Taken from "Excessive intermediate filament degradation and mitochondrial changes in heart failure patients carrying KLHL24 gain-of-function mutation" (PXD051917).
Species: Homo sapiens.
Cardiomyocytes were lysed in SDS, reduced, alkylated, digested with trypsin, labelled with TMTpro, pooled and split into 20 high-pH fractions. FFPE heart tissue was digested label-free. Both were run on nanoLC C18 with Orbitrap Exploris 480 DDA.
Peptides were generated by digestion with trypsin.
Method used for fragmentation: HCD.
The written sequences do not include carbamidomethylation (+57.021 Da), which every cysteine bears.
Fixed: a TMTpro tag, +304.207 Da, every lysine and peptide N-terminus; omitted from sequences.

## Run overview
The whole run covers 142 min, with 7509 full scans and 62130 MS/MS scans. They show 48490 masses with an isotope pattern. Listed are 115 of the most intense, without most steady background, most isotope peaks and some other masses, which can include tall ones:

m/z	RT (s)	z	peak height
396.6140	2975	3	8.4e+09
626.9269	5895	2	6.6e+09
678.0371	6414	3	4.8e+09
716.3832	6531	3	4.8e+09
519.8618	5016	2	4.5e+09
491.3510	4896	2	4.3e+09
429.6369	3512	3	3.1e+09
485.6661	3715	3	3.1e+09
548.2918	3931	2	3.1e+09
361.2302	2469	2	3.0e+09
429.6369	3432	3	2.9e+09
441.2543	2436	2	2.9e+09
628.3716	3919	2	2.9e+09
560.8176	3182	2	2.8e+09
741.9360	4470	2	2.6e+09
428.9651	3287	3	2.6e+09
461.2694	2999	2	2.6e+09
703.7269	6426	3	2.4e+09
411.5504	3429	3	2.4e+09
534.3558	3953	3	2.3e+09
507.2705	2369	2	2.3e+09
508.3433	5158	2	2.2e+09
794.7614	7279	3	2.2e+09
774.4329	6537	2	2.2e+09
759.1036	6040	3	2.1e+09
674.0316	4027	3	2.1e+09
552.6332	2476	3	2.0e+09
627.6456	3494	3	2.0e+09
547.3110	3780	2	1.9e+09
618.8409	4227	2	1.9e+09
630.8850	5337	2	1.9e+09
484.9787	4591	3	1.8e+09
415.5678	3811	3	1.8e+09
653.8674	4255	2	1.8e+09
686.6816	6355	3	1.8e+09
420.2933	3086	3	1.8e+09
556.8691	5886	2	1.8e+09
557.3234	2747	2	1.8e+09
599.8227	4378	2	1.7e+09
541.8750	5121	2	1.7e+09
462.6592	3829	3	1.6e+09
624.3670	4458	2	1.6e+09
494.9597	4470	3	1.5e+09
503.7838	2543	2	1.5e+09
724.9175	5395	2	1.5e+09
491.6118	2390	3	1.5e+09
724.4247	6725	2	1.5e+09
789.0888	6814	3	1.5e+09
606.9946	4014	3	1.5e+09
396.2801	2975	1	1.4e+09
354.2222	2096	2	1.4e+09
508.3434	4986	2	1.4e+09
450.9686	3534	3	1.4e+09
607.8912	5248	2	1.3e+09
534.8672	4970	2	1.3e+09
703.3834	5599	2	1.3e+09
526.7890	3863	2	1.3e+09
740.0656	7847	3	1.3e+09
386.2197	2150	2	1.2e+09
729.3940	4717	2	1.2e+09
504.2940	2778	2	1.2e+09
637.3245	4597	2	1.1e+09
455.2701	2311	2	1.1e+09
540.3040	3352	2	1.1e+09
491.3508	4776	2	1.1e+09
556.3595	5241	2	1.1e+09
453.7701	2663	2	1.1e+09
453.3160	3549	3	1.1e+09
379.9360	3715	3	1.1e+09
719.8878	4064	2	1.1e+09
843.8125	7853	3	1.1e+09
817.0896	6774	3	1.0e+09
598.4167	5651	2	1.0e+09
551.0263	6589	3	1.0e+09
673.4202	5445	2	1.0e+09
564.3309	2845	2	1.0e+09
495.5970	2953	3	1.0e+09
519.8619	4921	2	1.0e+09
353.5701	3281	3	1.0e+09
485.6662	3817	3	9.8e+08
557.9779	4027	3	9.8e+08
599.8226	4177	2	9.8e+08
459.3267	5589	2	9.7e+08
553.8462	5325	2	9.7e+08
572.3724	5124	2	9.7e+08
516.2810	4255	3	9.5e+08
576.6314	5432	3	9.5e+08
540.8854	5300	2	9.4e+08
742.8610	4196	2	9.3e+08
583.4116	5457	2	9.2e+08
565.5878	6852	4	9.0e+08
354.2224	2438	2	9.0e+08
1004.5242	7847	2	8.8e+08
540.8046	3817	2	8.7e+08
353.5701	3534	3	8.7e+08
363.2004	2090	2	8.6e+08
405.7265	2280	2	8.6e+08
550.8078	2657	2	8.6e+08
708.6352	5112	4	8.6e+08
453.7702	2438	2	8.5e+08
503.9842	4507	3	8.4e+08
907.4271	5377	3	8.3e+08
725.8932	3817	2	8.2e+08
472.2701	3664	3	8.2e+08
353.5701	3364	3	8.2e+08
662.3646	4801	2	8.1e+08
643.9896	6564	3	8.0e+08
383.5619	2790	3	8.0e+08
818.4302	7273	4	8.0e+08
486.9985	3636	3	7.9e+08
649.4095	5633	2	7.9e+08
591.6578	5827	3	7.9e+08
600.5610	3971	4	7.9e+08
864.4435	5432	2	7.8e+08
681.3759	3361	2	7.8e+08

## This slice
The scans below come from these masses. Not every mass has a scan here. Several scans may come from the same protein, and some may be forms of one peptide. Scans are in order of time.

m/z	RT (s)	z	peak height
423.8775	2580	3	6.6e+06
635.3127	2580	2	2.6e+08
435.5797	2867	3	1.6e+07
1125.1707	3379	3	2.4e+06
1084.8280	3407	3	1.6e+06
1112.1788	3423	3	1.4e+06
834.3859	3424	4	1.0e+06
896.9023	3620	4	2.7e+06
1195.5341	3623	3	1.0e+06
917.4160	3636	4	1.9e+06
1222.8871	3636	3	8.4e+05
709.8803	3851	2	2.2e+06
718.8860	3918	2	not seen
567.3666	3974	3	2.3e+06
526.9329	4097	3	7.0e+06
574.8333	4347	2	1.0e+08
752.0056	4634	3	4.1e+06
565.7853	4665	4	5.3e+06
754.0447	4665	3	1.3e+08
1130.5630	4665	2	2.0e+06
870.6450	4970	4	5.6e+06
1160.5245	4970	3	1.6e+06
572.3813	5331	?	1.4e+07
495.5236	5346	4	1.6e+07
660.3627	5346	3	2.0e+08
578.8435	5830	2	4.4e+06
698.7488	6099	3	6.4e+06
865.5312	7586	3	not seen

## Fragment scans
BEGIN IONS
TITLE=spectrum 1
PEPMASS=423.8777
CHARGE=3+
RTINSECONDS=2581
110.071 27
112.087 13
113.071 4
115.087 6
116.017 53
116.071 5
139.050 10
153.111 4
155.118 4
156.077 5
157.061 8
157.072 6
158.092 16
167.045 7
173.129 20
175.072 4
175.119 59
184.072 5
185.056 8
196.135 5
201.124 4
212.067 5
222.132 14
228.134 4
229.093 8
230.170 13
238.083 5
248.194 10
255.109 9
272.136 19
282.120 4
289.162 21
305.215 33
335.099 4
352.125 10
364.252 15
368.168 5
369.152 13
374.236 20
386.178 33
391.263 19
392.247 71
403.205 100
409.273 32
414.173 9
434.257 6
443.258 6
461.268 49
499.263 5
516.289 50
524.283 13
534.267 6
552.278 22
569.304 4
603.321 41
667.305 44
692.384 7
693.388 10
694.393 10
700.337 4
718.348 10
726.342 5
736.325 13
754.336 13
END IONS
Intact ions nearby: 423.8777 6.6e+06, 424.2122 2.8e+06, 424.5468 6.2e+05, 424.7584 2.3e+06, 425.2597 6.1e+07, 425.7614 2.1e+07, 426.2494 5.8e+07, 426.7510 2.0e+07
Fragment matches: 112.087 (imm(R-NH3)) | 158.092 (y1-NH3) | 173.129 (int. SL-CO) | 175.119 (y1) | 201.124 (int. SL) | 228.134 (int. LN) | 229.093 (int. NN) | 272.136 (y2-NH3) | 289.162 (y2) | 305.215 (intact tag) | 364.252 (a1) | 386.178 (y3-NH3) | 392.247 (b1) | 403.205 (y3) | 499.263 (y4-NH3) | 516.289 (y4) | 524.283 (a2) | 534.267 (b2-H2O) | 552.278 (b2) | 603.321 (y5) | 667.305 (b3) | 700.337 (y6-H2O) | 718.348 (y6) | 726.342 (a4) | 736.325 (b4-H2O) | 754.336 (b4)
Sequence: SCDSLNNR [confident, 99%]

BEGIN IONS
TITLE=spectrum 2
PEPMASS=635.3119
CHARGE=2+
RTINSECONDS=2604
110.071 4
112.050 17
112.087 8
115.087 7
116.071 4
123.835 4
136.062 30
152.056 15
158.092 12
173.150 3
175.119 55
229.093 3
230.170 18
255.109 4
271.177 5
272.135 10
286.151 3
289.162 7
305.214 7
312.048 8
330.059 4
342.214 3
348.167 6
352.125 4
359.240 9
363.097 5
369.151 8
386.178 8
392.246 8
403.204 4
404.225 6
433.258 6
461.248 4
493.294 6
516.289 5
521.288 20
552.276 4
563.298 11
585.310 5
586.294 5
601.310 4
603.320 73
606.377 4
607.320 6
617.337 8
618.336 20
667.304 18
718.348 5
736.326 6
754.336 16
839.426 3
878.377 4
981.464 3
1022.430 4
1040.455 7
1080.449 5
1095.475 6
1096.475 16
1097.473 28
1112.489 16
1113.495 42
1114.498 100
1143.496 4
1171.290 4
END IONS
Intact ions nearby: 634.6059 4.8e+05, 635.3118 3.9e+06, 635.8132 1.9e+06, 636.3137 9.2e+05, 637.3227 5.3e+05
The same neutral mass as scan 1, at another charge and at about the same time. Shared peaks include scan 1's b3, b4, y1, y2, y3, y4, y5 and y6.
Fragment matches: 112.087 (imm(R-NH3)) | 158.092 (y1-NH3) | 175.119 (y1) | 272.135 (y2-NH3) | 289.162 (y2) | 305.214 (intact tag) | 363.097 (int. CDS) | 386.178 (y3-NH3) | 392.246 (b1) | 403.204 (y3) | 516.289 (y4) | 552.276 (b2) | 585.310 (y5-H2O) | 586.294 (y5-NH3) | 603.320 (y5) | 667.304 (b3) | 718.348 (y6) | 736.326 (b4-H2O) | 754.336 (b4) | 878.377 (y7) | 981.464 (b6)
Sequence: SCDSLNNR [confident, 99%]

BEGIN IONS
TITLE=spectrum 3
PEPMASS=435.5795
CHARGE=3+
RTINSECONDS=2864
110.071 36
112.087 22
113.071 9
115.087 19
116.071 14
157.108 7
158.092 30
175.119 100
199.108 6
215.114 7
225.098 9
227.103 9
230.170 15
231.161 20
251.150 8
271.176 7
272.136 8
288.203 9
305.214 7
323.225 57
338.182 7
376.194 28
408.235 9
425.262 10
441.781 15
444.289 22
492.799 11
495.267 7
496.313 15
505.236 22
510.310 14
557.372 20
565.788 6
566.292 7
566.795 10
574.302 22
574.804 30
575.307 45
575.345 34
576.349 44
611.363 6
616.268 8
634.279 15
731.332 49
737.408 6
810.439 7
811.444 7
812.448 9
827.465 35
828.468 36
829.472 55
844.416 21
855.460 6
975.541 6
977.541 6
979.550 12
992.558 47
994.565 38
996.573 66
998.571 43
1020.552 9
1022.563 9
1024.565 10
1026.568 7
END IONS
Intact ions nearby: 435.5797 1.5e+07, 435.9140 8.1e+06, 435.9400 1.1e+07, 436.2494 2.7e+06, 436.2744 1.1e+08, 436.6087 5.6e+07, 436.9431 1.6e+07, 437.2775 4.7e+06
Fragment matches: 112.087 (imm(R-NH3)) | 157.108 (y1-H2O) | 158.092 (y1-NH3) | 175.119 (y1) | 215.114 (y2-NH3) | 231.161 (b1++) | 272.136 (y3-NH3) | 305.214 (intact tag) | 376.194 (y4) | 505.236 (y5) | 557.372 (b2-NH3) | 616.268 (y6-H2O) | 634.279 (y6) | 731.332 (y7) | 844.416 (y8)
Sequence: RLPEESGGR [confident, 99%]

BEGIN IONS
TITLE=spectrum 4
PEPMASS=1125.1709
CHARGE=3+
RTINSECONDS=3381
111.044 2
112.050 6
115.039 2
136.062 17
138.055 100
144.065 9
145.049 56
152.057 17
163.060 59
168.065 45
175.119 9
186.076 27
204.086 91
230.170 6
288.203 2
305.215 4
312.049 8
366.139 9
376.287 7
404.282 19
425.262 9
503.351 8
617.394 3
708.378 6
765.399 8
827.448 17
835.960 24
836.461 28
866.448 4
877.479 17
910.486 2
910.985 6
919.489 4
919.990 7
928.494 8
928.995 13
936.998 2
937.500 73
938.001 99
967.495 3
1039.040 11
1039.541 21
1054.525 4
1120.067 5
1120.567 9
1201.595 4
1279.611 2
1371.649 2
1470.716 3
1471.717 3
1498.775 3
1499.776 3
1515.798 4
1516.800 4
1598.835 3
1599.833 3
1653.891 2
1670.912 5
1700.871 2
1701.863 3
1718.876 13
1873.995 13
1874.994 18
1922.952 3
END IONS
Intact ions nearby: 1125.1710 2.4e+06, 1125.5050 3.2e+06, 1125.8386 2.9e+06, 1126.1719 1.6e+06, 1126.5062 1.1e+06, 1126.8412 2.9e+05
Fragment matches: 138.055 (HexNAc fragment oxonium) | 144.065 (HexNAc fragment oxonium) | 168.065 (HexNAc-2H2O oxonium) | 175.119 (y1) | 186.076 (HexNAc-H2O oxonium) | 204.086 (HexNAc oxonium) | 288.203 (y2) | 305.215 (intact tag) | 366.139 (HexHexNAc oxonium) | 376.287 (a1) | 404.282 (b1) | 425.262 (y3) | 503.351 (b2) | 617.394 (b3) | 708.378 (y6) | 765.399 (y7) | 835.960 (Y0++) | 836.461 (Y0++ 13C) | 866.448 (y8) | 937.500 (Y1++) | 938.001 (Y1++ 13C) | 967.495 (y9) | 1039.040 (Y2++) | 1039.541 (Y2++ 13C) | 1054.525 (y10) | 1120.067 (Y3++) | 1120.567 (Y3++ 13C) | 1670.912 (Y0) | 1873.995 (Y1) | 1874.994 (Y1 13C)
Sequence: VVN(HexNAc2Hex8)STTGPGEHLR [probable, 90%]

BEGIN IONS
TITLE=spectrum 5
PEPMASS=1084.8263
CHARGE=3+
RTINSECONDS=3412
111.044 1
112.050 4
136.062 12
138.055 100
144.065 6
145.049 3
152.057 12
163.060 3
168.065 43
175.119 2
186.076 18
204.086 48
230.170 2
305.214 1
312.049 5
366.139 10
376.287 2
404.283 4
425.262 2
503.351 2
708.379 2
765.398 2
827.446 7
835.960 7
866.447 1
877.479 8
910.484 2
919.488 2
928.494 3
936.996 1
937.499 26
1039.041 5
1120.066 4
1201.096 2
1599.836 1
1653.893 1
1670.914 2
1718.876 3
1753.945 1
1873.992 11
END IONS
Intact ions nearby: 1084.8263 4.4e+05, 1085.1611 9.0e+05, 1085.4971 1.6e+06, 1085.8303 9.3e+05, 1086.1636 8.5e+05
Fragment matches: 138.055 (HexNAc fragment oxonium) | 144.065 (HexNAc fragment oxonium) | 168.065 (HexNAc-2H2O oxonium) | 175.119 (y1) | 186.076 (HexNAc-H2O oxonium) | 204.086 (HexNAc oxonium) | 305.214 (intact tag) | 366.139 (HexHexNAc oxonium) | 376.287 (a1) | 404.283 (b1) | 425.262 (y3) | 503.351 (b2) | 708.379 (y6) | 765.398 (y7) | 835.960 (Y0++) | 866.447 (y8) | 937.499 (Y1++) | 1039.041 (Y2++) | 1120.066 (Y3++) | 1201.096 (Y4++) | 1670.914 (Y0) | 1873.992 (Y1)
Sequence: VVN(HexNAc3Hex6)STTGPGEHLR [probable, 90%]

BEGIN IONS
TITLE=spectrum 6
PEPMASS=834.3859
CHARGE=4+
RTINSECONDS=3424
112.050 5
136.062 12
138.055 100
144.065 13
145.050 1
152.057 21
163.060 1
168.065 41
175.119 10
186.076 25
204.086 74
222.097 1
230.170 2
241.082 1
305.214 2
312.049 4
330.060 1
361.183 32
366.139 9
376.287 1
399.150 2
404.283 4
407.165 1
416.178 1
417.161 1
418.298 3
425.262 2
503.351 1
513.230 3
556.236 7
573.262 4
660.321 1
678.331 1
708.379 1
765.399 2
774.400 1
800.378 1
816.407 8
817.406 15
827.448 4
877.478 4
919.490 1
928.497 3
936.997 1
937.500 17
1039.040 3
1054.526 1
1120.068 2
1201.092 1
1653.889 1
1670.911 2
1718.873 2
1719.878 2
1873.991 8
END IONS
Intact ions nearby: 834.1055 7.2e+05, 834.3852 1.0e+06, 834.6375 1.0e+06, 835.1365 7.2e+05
Fragment matches: 138.055 (HexNAc fragment oxonium) | 144.065 (HexNAc fragment oxonium) | 168.065 (HexNAc-2H2O oxonium) | 175.119 (y1) | 186.076 (HexNAc-H2O oxonium) | 204.086 (HexNAc oxonium) | 305.214 (intact tag) | 366.139 (HexHexNAc oxonium) | 376.287 (a1) | 404.283 (b1) | 425.262 (y3) | 503.351 (b2) | 708.379 (y6) | 765.399 (y7) | 937.500 (Y1++) | 1039.040 (Y2++) | 1054.526 (y10) | 1120.068 (Y3++) | 1201.092 (Y4++) | 1670.911 (Y0) | 1873.991 (Y1)
Sequence: VVN(HexNAc5Hex4)STTGPGEHLR [probable, 90%]

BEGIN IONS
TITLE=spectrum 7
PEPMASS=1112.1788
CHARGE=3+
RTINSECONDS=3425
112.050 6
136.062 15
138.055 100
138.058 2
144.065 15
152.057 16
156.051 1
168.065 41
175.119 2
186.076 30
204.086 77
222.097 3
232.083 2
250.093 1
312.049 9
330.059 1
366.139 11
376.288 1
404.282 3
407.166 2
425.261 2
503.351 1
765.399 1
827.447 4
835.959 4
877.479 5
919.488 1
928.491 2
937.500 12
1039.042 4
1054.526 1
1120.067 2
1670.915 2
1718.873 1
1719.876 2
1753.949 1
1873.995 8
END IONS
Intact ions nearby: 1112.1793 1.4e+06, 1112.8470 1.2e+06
Fragment matches: 138.055 (HexNAc fragment oxonium) | 144.065 (HexNAc fragment oxonium) | 168.065 (HexNAc-2H2O oxonium) | 175.119 (y1) | 186.076 (HexNAc-H2O oxonium) | 204.086 (HexNAc oxonium) | 366.139 (HexHexNAc oxonium) | 376.288 (a1) | 404.282 (b1) | 425.261 (y3) | 503.351 (b2) | 765.399 (y7) | 835.959 (Y0++) | 937.500 (Y1++) | 1039.042 (Y2++) | 1054.526 (y10) | 1120.067 (Y3++) | 1670.915 (Y0) | 1873.995 (Y1)
Sequence: VVN(HexNAc5Hex4)STTGPGEHLR [probable, 90%]

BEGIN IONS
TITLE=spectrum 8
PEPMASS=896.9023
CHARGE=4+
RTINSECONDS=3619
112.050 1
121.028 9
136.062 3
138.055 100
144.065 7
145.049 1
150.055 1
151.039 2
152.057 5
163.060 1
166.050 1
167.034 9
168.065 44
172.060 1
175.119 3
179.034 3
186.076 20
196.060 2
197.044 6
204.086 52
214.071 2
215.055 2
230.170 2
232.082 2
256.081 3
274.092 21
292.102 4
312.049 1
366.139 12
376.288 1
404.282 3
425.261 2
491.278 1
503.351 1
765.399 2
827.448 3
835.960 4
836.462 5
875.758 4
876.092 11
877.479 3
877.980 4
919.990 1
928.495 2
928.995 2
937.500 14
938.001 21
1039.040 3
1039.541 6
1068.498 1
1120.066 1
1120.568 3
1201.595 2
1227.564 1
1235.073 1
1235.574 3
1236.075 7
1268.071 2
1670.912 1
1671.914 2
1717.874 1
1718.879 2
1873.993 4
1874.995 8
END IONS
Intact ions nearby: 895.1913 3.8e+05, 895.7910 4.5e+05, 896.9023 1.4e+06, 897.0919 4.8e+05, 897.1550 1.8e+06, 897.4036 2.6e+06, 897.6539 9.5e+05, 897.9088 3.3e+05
Fragment matches: 138.055 (HexNAc fragment oxonium) | 144.065 (HexNAc fragment oxonium) | 168.065 (HexNAc-2H2O oxonium) | 175.119 (y1) | 186.076 (HexNAc-H2O oxonium) | 204.086 (HexNAc oxonium) | 274.092 (NeuAc-H2O oxonium) | 292.102 (NeuAc oxonium) | 366.139 (HexHexNAc oxonium) | 376.288 (a1) | 404.282 (b1) | 425.261 (y3) | 503.351 (b2) | 765.399 (y7) | 835.960 (Y0++) | 836.462 (Y0++ 13C) | 937.500 (Y1++) | 938.001 (Y1++ 13C) | 1039.040 (Y2++) | 1039.541 (Y2++ 13C) | 1120.066 (Y3++) | 1120.568 (Y3++ 13C) | 1670.912 (Y0) | 1671.914 (Y0 13C) | 1873.993 (Y1) | 1874.995 (Y1 13C)
Sequence: VVN(HexNAc4Hex5NeuAc1)STTGPGEHLR [probable, 90%]

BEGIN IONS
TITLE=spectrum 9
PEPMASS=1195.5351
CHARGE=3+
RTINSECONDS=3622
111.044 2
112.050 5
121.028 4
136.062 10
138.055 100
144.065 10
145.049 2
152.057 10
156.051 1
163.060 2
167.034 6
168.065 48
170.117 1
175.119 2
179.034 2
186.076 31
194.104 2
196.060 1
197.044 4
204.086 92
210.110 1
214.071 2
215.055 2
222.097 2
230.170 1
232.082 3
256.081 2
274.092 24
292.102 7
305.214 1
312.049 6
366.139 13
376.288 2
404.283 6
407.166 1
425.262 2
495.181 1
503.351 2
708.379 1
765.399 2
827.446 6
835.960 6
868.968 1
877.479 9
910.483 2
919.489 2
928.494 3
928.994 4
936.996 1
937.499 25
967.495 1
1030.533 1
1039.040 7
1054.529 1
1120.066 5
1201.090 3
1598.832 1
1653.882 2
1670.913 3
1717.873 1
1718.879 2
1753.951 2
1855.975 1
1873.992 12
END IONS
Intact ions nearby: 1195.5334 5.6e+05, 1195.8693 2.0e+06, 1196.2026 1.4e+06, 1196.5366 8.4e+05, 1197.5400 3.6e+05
Fragment matches: 138.055 (HexNAc fragment oxonium) | 144.065 (HexNAc fragment oxonium) | 168.065 (HexNAc-2H2O oxonium) | 175.119 (y1) | 186.076 (HexNAc-H2O oxonium) | 204.086 (HexNAc oxonium) | 274.092 (NeuAc-H2O oxonium) | 292.102 (NeuAc oxonium) | 305.214 (intact tag) | 366.139 (HexHexNAc oxonium) | 376.288 (a1) | 404.283 (b1) | 425.262 (y3) | 503.351 (b2) | 708.379 (y6) | 765.399 (y7) | 835.960 (Y0++) | 937.499 (Y1++) | 967.495 (y9) | 1039.040 (Y2++) | 1054.529 (y10) | 1120.066 (Y3++) | 1201.090 (Y4++) | 1670.913 (Y0) | 1873.992 (Y1)
Sequence: VVN(HexNAc4Hex5NeuAc1)STTGPGEHLR [probable, 90%]

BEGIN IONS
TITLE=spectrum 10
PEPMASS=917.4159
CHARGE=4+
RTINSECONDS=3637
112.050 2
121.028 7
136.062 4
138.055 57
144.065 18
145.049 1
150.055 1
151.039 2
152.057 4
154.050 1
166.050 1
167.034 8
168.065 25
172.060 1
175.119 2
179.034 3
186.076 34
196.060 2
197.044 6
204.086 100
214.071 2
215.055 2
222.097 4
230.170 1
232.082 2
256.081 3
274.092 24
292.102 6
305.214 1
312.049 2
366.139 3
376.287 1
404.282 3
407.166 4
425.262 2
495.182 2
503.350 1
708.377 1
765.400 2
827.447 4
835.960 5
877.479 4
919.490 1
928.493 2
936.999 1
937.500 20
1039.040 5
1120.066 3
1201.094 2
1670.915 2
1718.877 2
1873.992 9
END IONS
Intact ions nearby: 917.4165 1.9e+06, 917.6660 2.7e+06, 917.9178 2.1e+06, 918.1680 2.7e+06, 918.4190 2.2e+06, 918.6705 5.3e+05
Fragment matches: 138.055 (HexNAc fragment oxonium) | 144.065 (HexNAc fragment oxonium) | 168.065 (HexNAc-2H2O oxonium) | 175.119 (y1) | 186.076 (HexNAc-H2O oxonium) | 204.086 (HexNAc oxonium) | 274.092 (NeuAc-H2O oxonium) | 292.102 (NeuAc oxonium) | 305.214 (intact tag) | 366.139 (HexHexNAc oxonium) | 376.287 (a1) | 404.282 (b1) | 425.262 (y3) | 503.350 (b2) | 708.377 (y6) | 765.400 (y7) | 835.960 (Y0++) | 937.500 (Y1++) | 1039.040 (Y2++) | 1120.066 (Y3++) | 1201.094 (Y4++) | 1670.915 (Y0) | 1873.992 (Y1)
Sequence: VVN(HexNAc6Hex3NeuAc1)STTGPGEHLR [probable, 90%]

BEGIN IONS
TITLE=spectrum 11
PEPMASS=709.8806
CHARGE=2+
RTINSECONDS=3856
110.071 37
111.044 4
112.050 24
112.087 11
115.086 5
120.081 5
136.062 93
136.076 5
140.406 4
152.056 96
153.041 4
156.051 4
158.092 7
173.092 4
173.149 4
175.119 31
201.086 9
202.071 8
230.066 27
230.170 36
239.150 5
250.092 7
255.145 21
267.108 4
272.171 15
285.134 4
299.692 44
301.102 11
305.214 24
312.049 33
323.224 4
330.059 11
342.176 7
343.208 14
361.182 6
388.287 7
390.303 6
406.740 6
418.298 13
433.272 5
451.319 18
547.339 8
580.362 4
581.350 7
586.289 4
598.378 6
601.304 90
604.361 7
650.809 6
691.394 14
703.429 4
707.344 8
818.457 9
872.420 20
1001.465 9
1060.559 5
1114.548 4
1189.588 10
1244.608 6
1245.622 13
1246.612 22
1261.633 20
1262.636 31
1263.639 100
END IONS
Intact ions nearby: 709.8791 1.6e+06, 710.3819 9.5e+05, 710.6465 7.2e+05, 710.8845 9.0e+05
Fragment matches: 112.087 (imm(R-NH3)) | 158.092 (y1-NH3) | 175.119 (y1) | 255.145 (y2-NH3) | 272.171 (y2) | 305.214 (intact tag) | 342.176 (y3-NH3) | 390.303 (a1) | 418.298 (b1) | 547.339 (b2) | 601.304 (y6) | 604.361 (b3) | 703.429 (b4) | 818.457 (b5) | 872.420 (y9) | 1001.465 (y10) | 1060.559 (b8)
Sequence: LEGVDGGQSPR [confident, 99%]

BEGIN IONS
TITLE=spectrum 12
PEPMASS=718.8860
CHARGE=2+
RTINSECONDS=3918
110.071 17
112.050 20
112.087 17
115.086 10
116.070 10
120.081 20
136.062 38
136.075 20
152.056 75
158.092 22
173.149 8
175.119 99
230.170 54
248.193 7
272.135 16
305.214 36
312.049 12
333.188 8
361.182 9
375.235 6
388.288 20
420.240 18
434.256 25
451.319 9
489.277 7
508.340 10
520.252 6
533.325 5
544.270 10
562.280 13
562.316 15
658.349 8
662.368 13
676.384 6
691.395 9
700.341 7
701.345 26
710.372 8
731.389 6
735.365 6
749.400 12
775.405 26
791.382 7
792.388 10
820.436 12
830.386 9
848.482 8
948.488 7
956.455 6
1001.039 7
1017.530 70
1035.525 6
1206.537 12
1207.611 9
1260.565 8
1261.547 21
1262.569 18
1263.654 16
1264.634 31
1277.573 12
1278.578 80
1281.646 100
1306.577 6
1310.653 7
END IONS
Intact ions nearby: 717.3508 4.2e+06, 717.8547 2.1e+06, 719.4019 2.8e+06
Fragment matches: 112.087 (imm(R-NH3)) | 158.092 (y1-NH3) | 175.119 (y1) | 272.135 (y2-NH3) | 305.214 (intact tag) | 420.240 (b1) | 489.277 (y4) | 533.325 (b2) | 662.368 (b3) | 710.372 (prec-NH3++) | 731.389 (b4-H2O) | 749.400 (b4) | 775.405 (y7) | 820.436 (b5) | 948.488 (b6) | 1017.530 (y9) | 1035.525 (b7)
Sequence: DLESAQSLNR [confident, 99%]

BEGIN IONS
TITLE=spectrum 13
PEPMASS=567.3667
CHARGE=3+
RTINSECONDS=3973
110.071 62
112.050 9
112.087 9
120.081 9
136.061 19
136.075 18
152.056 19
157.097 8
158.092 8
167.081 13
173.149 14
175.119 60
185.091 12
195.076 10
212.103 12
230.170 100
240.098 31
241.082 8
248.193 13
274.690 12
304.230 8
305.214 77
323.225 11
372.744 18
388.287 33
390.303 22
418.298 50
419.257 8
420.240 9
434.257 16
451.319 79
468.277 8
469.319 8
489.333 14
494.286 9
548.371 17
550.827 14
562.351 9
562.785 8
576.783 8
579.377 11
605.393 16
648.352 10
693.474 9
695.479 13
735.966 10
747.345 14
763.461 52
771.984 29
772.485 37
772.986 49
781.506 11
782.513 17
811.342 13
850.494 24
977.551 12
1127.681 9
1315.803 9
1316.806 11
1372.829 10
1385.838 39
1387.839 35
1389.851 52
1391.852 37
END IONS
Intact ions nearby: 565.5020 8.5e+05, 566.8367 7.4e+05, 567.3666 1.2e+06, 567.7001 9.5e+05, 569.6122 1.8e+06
Fragment matches: 305.214 (intact tag) | 390.303 (a1) | 418.298 (b1) | 451.319 (y1) | 469.319 (b3++) | 562.351 (y2-NH3) | 579.377 (y2) | 763.461 (y4) | 850.494 (y5)
Sequence: LKSPSQK [probable, 85%]; LKSSQPK [unlikely, 10%]
The evidence is split between these peptides.

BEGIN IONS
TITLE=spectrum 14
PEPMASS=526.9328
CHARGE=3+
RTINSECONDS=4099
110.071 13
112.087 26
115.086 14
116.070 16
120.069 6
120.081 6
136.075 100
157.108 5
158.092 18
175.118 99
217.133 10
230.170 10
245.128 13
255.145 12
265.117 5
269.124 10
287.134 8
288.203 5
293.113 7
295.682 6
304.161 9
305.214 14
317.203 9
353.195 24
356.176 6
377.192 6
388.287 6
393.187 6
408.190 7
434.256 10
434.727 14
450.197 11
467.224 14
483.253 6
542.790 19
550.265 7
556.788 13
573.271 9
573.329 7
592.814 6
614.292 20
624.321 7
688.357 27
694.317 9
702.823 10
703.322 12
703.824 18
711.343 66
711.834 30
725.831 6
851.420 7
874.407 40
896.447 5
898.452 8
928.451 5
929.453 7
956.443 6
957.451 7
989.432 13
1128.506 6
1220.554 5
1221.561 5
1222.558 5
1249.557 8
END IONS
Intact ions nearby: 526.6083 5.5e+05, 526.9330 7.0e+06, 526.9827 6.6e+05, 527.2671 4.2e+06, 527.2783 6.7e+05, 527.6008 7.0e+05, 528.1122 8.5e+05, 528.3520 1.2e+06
Fragment matches: 112.087 (imm(R-NH3)) | 120.081 (imm(F)) | 136.075 (imm(Y)) | 157.108 (y1-H2O) | 158.092 (y1-NH3) | 175.118 (y1) | 217.133 (int. PF-CO) | 245.128 (int. PF) | 265.117 (int. YE-CO) | 287.134 (y2-NH3) | 293.113 (int. YE) | 295.682 (b2++) | 304.161 (y2) | 305.214 (intact tag) | 353.195 (b3++) | 356.176 (y5++) | 408.190 (int. YPF) | 434.256 (b1) | 434.727 (b4++) | 450.197 (y3-NH3) | 467.224 (y3) | 483.253 (b5++) | 556.788 (b6++) | 573.271 (y8++) | 573.329 (b2-NH3) | 614.292 (y4) | 688.357 (b3-NH3) | 694.317 (y5-NH3) | 711.343 (y5) | 851.420 (b4-NH3) | 874.407 (y6) | 989.432 (y7) | 1128.506 (y8-NH3)
Sequence: ERDYPFYER [confident, 99%]

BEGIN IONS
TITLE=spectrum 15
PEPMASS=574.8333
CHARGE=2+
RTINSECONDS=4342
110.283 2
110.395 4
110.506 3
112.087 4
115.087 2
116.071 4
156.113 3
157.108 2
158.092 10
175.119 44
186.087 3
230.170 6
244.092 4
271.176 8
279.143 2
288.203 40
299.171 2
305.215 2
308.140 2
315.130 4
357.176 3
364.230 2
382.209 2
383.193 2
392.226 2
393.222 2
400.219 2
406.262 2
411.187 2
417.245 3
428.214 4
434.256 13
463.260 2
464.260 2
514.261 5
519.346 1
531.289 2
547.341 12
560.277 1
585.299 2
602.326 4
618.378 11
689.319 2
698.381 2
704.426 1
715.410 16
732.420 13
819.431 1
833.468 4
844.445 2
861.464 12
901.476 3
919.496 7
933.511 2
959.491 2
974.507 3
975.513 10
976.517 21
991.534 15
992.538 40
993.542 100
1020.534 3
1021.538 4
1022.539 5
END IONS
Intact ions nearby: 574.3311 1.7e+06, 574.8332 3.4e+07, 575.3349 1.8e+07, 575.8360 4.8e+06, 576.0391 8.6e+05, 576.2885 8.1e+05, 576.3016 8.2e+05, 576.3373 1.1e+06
Fragment matches: 112.087 (imm(R-NH3)) | 157.108 (y1-H2O) | 158.092 (y1-NH3) | 175.119 (y1) | 186.087 (int. AN) | 244.092 (int. NE) | 271.176 (y2-NH3) | 288.203 (y2) | 299.171 (int. LAN) | 305.215 (intact tag) | 315.130 (int. ANE) | 357.176 (int. NEL) | 400.219 (y3-NH3) | 406.262 (a1) | 417.245 (y3) | 428.214 (int. LANE) | 434.256 (b1) | 514.261 (y4-NH3) | 519.346 (a2) | 531.289 (y4) | 547.341 (b2) | 585.299 (y5-NH3) | 602.326 (y5) | 618.378 (b3) | 698.381 (y6-NH3) | 704.426 (a4) | 715.410 (y6) | 732.420 (b4) | 833.468 (a5) | 861.464 (b5)
Sequence: ELANELR [possible, 55%]; ELANEIR [possible, 40%]
The sequence fits with Ile and with Leu.

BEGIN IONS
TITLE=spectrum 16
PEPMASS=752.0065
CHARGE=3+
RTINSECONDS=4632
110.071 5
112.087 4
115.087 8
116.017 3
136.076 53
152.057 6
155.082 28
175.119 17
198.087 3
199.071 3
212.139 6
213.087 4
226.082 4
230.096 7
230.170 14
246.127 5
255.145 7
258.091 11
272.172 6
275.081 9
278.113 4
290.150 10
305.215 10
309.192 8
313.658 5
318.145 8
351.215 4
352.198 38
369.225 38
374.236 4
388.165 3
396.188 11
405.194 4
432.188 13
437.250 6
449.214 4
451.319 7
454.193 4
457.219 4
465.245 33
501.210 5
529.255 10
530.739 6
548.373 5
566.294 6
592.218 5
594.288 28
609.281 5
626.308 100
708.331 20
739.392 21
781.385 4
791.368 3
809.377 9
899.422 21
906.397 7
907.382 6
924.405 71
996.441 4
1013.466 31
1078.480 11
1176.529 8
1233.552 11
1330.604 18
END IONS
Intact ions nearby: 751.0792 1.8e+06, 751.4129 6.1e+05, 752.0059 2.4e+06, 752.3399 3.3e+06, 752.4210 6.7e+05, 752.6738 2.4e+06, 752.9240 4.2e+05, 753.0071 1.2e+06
Fragment matches: 112.087 (imm(R-NH3)) | 136.076 (imm(Y)) | 155.082 (int. PG) | 175.119 (y1) | 213.087 (int. DP) | 230.096 (int. PC-CO) | 255.145 (y2-NH3) | 258.091 (int. PC) | 272.172 (y2) | 275.081 (int. NC) | 278.113 (int. YN) | 305.215 (intact tag) | 313.658 (y5++) | 318.145 (int. PGY) | 351.215 (y3-H2O) | 352.198 (y3-NH3) | 369.225 (y3) | 388.165 (int. NCL) | 432.188 (int. PGYN) | 437.250 (a1) | 465.245 (b1) | 529.255 (y4) | 566.294 (a2) | 592.218 (int. PGYNC) | 594.288 (b2) | 609.281 (y5-NH3) | 626.308 (y5) | 708.331 (b3) | 739.392 (y6) | 781.385 (a4) | 791.368 (b4-H2O) | 809.377 (b4) | 899.422 (y7) | 906.397 (b5-H2O) | 907.382 (b5-NH3) | 924.405 (b5) | 996.441 (y8-NH3) | 1013.466 (y8) | 1078.480 (b7) | 1176.529 (y9) | 1233.552 (y10) | 1330.604 (y11)
Sequence: CENTDPGYNCLPCPPR [confident, 99%]

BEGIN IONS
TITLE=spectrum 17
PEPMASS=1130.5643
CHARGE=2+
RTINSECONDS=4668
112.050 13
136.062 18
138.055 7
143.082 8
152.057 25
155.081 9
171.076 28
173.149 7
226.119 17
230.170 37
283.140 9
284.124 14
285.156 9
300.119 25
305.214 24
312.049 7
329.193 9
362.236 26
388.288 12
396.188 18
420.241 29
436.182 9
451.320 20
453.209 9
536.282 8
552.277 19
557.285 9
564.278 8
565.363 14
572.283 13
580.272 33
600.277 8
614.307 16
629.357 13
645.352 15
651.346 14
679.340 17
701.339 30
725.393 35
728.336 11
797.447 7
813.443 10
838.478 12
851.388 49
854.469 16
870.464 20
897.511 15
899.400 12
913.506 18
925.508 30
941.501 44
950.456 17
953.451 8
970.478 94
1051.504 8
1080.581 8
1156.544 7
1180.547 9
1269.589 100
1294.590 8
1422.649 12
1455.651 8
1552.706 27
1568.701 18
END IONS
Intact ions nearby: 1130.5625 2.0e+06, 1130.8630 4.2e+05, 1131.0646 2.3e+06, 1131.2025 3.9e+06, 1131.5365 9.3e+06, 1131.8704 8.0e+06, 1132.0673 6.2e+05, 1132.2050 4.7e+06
Fragment matches: 305.214 (intact tag) | 420.241 (b1) | 451.320 (y1) | 552.277 (a2) | 565.363 (y2) | 580.272 (b2) | 651.346 (a3) | 679.340 (b3) | 725.393 (y3) | 838.478 (y4) | 851.388 (b5) | 950.456 (b6) | 1051.504 (b7) | 1080.581 (y6) | 1180.547 (b8) | 1294.590 (b9) | 1422.649 (b10)
Sequence: DCVGDVTENQICNK [confident, 99%]

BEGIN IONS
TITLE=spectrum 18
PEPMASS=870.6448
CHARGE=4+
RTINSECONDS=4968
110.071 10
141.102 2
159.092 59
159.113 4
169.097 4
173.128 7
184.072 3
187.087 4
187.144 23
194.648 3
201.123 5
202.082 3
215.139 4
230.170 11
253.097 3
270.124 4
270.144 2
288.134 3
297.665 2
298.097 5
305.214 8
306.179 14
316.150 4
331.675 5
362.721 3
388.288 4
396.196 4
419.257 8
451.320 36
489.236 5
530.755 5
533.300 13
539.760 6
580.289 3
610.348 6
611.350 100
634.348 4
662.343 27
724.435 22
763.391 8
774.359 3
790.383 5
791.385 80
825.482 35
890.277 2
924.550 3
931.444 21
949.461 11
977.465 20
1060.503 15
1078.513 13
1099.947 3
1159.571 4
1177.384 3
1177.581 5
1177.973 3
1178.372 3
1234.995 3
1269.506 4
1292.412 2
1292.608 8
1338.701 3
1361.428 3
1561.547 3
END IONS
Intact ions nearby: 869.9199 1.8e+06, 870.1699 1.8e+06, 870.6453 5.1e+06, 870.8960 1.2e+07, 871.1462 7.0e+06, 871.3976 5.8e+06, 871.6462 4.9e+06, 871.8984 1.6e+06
Fragment matches: 110.071 (imm(H)) | 159.092 (imm(W)) | 173.128 (int. TV-CO) | 184.072 (int. NS-H2O) | 187.144 (int. TI-CO) | 201.123 (int. TV) | 202.082 (int. NS) | 215.139 (int. TI) | 270.124 (int. WT-H2O) | 288.134 (int. WT) | 297.665 (y2-NH3++) | 298.097 (int. CH) | 305.214 (intact tag) | 306.179 (y2++) | 316.150 (int. TVD) | 362.721 (y3++) | 419.257 (b1) | 451.320 (y1) | 533.300 (b2) | 611.350 (y2) | 634.348 (a3) | 662.343 (b3) | 724.435 (y3) | 763.391 (a4) | 774.359 (b4-NH3) | 791.385 (b4) | 825.482 (y4) | 924.550 (y5) | 977.465 (b5) | 1060.503 (b6-H2O) | 1078.513 (b6) | 1159.571 (b7-H2O) | 1177.581 (b7) | 1177.973 (b16++) | 1234.995 (b17++) | 1269.506 (b18-H2O++) | 1292.608 (b8)
Sequence: NNEEWTVDSCTECHCQNSVTICK [confident, 99%]

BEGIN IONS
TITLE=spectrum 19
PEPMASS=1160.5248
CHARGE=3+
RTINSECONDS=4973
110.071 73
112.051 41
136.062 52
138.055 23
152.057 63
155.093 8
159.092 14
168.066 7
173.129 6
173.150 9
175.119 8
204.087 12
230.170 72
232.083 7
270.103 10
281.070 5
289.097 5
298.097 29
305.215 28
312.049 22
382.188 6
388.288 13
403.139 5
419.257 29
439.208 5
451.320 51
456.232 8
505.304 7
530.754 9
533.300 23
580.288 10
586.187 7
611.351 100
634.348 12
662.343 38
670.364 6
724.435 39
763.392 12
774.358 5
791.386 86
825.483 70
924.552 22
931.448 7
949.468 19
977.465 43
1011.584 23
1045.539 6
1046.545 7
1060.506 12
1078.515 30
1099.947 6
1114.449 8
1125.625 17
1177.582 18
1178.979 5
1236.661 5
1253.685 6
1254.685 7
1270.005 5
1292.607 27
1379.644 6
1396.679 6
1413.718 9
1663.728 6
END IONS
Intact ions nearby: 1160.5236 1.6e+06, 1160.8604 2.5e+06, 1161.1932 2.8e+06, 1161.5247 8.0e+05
The same neutral mass as scan 18, at another charge and at about the same time. The peaks in common include that scan's b6, b7, b8, y1, y2, y3, y4 and y5.
Fragment matches: 110.071 (imm(H)) | 159.092 (imm(W)) | 270.103 (int. CH-CO) | 289.097 (int. CQ) | 298.097 (int. CH) | 305.215 (intact tag) | 403.139 (int. CQN) | 419.257 (b1) | 451.320 (y1) | 505.304 (a2) | 533.300 (b2) | 586.187 (int. CHCQ) | 611.351 (y2) | 634.348 (a3) | 662.343 (b3) | 724.435 (y3) | 763.392 (a4) | 774.358 (b4-NH3) | 791.386 (b4) | 825.483 (y4) | 924.552 (y5) | 949.468 (a5) | 977.465 (b5) | 1011.584 (y6) | 1060.506 (b6-H2O) | 1078.515 (b6) | 1125.625 (y7) | 1177.582 (b7) | 1236.661 (y8-NH3) | 1253.685 (y8) | 1254.685 (y8 13C) | 1270.005 (b18-NH3++) | 1292.607 (b8) | 1379.644 (b9) | 1396.679 (y9-NH3) | 1413.718 (y9)
Sequence: NNEEWTVDSCTECHCQNSVTICK [confident, 99%]

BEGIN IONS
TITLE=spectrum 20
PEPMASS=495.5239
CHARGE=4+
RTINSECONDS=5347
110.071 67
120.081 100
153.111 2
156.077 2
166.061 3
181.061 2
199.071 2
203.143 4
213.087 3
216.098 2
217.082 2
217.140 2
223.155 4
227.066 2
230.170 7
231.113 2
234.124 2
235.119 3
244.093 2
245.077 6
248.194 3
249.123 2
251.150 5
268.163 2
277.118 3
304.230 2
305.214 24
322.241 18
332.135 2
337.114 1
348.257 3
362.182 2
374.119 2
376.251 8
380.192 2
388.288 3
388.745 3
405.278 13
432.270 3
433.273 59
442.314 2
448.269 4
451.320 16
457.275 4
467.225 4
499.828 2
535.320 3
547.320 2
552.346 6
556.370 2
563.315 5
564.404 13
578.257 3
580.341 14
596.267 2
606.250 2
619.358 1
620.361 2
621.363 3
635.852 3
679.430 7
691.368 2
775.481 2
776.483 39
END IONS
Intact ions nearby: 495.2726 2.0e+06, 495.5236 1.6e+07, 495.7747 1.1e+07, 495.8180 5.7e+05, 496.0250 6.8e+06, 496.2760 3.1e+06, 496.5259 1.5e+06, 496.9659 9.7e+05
Fragment matches: 110.071 (imm(H)) | 120.081 (imm(F)) | 213.087 (int. PD) | 217.082 (int. ED-CO) | 223.155 (int. LH-CO) | 227.066 (int. ED-H2O) | 235.119 (int. HP) | 245.077 (int. ED) | 249.123 (int. FE-CO) | 251.150 (int. LH) | 277.118 (int. FE) | 305.214 (intact tag) | 362.182 (int. ELH-H2O) | 374.119 (int. EDE) | 380.192 (int. ELH) | 388.745 (y4++) | 405.278 (a1) | 433.273 (b1) | 448.269 (y5-H2O++) | 451.320 (y1) | 457.275 (y5++) | 552.346 (a2) | 563.315 (b2-NH3) | 564.404 (y2) | 580.341 (b2) | 635.852 (y8++) | 679.430 (y3) | 691.368 (b3-H2O) | 776.483 (y4)
Sequence: QFEDELHPDLK [confident, 99%]

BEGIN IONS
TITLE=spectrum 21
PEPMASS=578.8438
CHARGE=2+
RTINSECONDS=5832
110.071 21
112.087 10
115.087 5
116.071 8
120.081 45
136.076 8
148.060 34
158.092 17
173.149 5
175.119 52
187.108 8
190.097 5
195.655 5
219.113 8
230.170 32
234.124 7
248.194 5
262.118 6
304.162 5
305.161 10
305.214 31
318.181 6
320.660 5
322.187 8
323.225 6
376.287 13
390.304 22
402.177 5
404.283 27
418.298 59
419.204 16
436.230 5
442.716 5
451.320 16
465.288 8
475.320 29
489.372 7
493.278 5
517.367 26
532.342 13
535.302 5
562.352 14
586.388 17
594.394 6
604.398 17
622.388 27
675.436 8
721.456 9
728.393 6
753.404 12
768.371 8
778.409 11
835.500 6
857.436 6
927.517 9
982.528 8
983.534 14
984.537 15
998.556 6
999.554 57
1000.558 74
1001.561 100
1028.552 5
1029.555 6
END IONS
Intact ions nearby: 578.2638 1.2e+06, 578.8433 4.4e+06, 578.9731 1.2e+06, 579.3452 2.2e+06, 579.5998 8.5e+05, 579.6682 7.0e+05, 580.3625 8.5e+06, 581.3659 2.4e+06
Fragment matches: 112.087 (imm(R-NH3)) | 120.081 (imm(F)) | 158.092 (y1-NH3) | 175.119 (y1) | 305.161 (y2-NH3) | 305.214 (intact tag) | 318.181 (int. AFV) | 322.187 (y2) | 376.287 (a1) | 404.283 (b1) | 419.204 (y3-NH3) | 436.230 (y3) | 475.320 (b2) | 535.302 (y4) | 594.394 (a3) | 622.388 (b3) | 721.456 (b4) | 753.404 (y6) | 835.500 (b5)
Sequence: VAFVNFR [confident, 99%]

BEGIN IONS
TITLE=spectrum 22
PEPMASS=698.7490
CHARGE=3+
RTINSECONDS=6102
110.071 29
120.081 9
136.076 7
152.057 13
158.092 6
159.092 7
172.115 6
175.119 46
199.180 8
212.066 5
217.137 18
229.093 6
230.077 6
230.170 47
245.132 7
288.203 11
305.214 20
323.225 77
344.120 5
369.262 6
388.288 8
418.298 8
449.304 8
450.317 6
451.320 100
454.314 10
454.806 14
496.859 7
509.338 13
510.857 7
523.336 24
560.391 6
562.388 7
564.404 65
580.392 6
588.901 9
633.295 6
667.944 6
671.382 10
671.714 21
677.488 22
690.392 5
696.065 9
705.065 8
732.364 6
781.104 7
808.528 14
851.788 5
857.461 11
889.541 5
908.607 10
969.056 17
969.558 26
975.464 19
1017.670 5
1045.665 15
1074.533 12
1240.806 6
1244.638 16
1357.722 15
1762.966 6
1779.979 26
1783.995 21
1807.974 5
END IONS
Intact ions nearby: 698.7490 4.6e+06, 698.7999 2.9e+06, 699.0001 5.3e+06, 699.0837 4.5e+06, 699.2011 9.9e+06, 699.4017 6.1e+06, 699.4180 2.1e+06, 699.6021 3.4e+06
Fragment matches: 158.092 (y1-NH3) | 159.092 (imm(W)) | 175.119 (y1) | 305.214 (intact tag) | 369.262 (b1++) | 454.314 (b3++) | 510.857 (b4++) | 560.391 (b5++) | 580.392 (b6-NH3++) | 588.901 (b6++) | 633.295 (y5) | 732.364 (y6) | 975.464 (y8) | 1074.533 (y9) | 1244.638 (y11) | 1357.722 (y12)
Sequence: KLGLVGWVQNTDR [confident, 99%]

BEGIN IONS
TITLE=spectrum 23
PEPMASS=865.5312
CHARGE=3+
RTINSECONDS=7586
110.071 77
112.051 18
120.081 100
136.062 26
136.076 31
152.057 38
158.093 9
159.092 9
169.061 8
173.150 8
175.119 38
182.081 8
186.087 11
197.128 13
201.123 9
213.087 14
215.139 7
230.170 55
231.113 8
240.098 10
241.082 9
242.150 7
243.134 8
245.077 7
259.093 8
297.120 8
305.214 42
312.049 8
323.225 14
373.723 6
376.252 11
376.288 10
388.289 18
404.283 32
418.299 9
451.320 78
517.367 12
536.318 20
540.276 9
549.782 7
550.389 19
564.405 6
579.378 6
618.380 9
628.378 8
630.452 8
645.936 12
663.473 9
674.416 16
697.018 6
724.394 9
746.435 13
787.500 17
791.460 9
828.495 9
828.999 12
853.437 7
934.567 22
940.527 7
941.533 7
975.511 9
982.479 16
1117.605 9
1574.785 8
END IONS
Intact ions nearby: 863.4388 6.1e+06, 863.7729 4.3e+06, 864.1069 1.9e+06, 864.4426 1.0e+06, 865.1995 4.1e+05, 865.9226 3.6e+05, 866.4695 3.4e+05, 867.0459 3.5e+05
Fragment matches: 120.081 (imm(F)) | 136.076 (imm(Y)) | 305.214 (intact tag) | 376.288 (a1) | 404.283 (b1) | 451.320 (y1) | 517.367 (b2) | 550.389 (y2) | 630.452 (b3) | 645.936 (b6++) | 663.473 (y3) | 828.495 (b9++) | 828.999 (b9++ 13C)
Sequence: VILKLDYSDFQIVK as its M+1 isotope [confident, 99%]

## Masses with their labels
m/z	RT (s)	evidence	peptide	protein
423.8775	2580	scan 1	SCDSLNNR	THBS1
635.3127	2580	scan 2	SCDSLNNR	THBS1
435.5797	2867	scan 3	RLPEESGGR	RBM15
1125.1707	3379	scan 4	VVN(HexNAc2Hex8)STTGPGEHLR	THBS1
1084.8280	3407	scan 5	VVN(HexNAc3Hex6)STTGPGEHLR	THBS1
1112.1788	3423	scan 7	VVN(HexNAc5Hex4)STTGPGEHLR	THBS1
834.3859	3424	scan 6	VVN(HexNAc5Hex4)STTGPGEHLR	THBS1
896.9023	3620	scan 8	VVN(HexNAc4Hex5NeuAc1)STTGPGEHLR	THBS1
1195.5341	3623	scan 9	VVN(HexNAc4Hex5NeuAc1)STTGPGEHLR	THBS1
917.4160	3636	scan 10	VVN(HexNAc6Hex3NeuAc1)STTGPGEHLR	THBS1
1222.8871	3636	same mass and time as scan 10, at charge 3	VVN(HexNAc6Hex3NeuAc1)STTGPGEHLR	THBS1
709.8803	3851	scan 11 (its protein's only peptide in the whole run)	LEGVDGGQSPR	EEF2K (rests on one peptide)
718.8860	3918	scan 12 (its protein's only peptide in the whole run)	DLESAQSLNR	JAG1 (rests on one peptide)
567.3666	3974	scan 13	LKSPSQK	RBM15
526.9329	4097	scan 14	ERDYPFYER	RBM15
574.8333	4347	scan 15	ELANELR (I or L uncertain)	THBS1 (or a close relative)
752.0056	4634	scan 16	CENTDPGYNCLPCPPR	THBS1
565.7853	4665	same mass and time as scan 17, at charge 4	DCVGDVTENQICNK	THBS1
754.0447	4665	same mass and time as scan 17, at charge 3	DCVGDVTENQICNK	THBS1
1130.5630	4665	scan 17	DCVGDVTENQICNK	THBS1
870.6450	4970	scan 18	NNEEWTVDSCTECHCQNSVTICK	THBS1
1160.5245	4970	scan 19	NNEEWTVDSCTECHCQNSVTICK	THBS1
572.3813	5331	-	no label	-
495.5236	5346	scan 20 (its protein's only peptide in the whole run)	QFEDELHPDLK	PPIL1 (rests on one peptide)
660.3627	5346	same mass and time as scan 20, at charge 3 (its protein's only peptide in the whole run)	QFEDELHPDLK	PPIL1 (rests on one peptide)
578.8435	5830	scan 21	VAFVNFR	RBM15
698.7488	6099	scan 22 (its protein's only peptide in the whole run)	KLGLVGWVQNTDR	ACYP1 (rests on one peptide)
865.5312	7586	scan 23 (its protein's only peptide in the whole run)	VILKLDYSDFQIVK as its M+1 isotope	ACYP1 (rests on one peptide)

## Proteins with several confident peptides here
- Scans 1, 2, 4, 5, 6, 7, 8, 9, 10, 15, 16, 17, 18 and 19: 6 peptides of Thrombospondin-1 (THBS1, P07996). These scans cover residues 307-313, 327-349, 405-412, 530-543, 608-623 and 1065-1077 of its 1170 residues. 1 of the peptides could also come from a close relative.
- Scans 3, 13, 14 and 21: 4 peptides of RNA-binding protein 15 (RBM15, Q96T37). These scans cover residues 217-223, 330-338, 643-651 and 763-769 of its 977 residues.
- Scans 22 and 23: 2 peptides of Acylphosphatase-1 (ACYP1, P07311). These scans cover residues 33-45 and 86-99 of its 99 residues.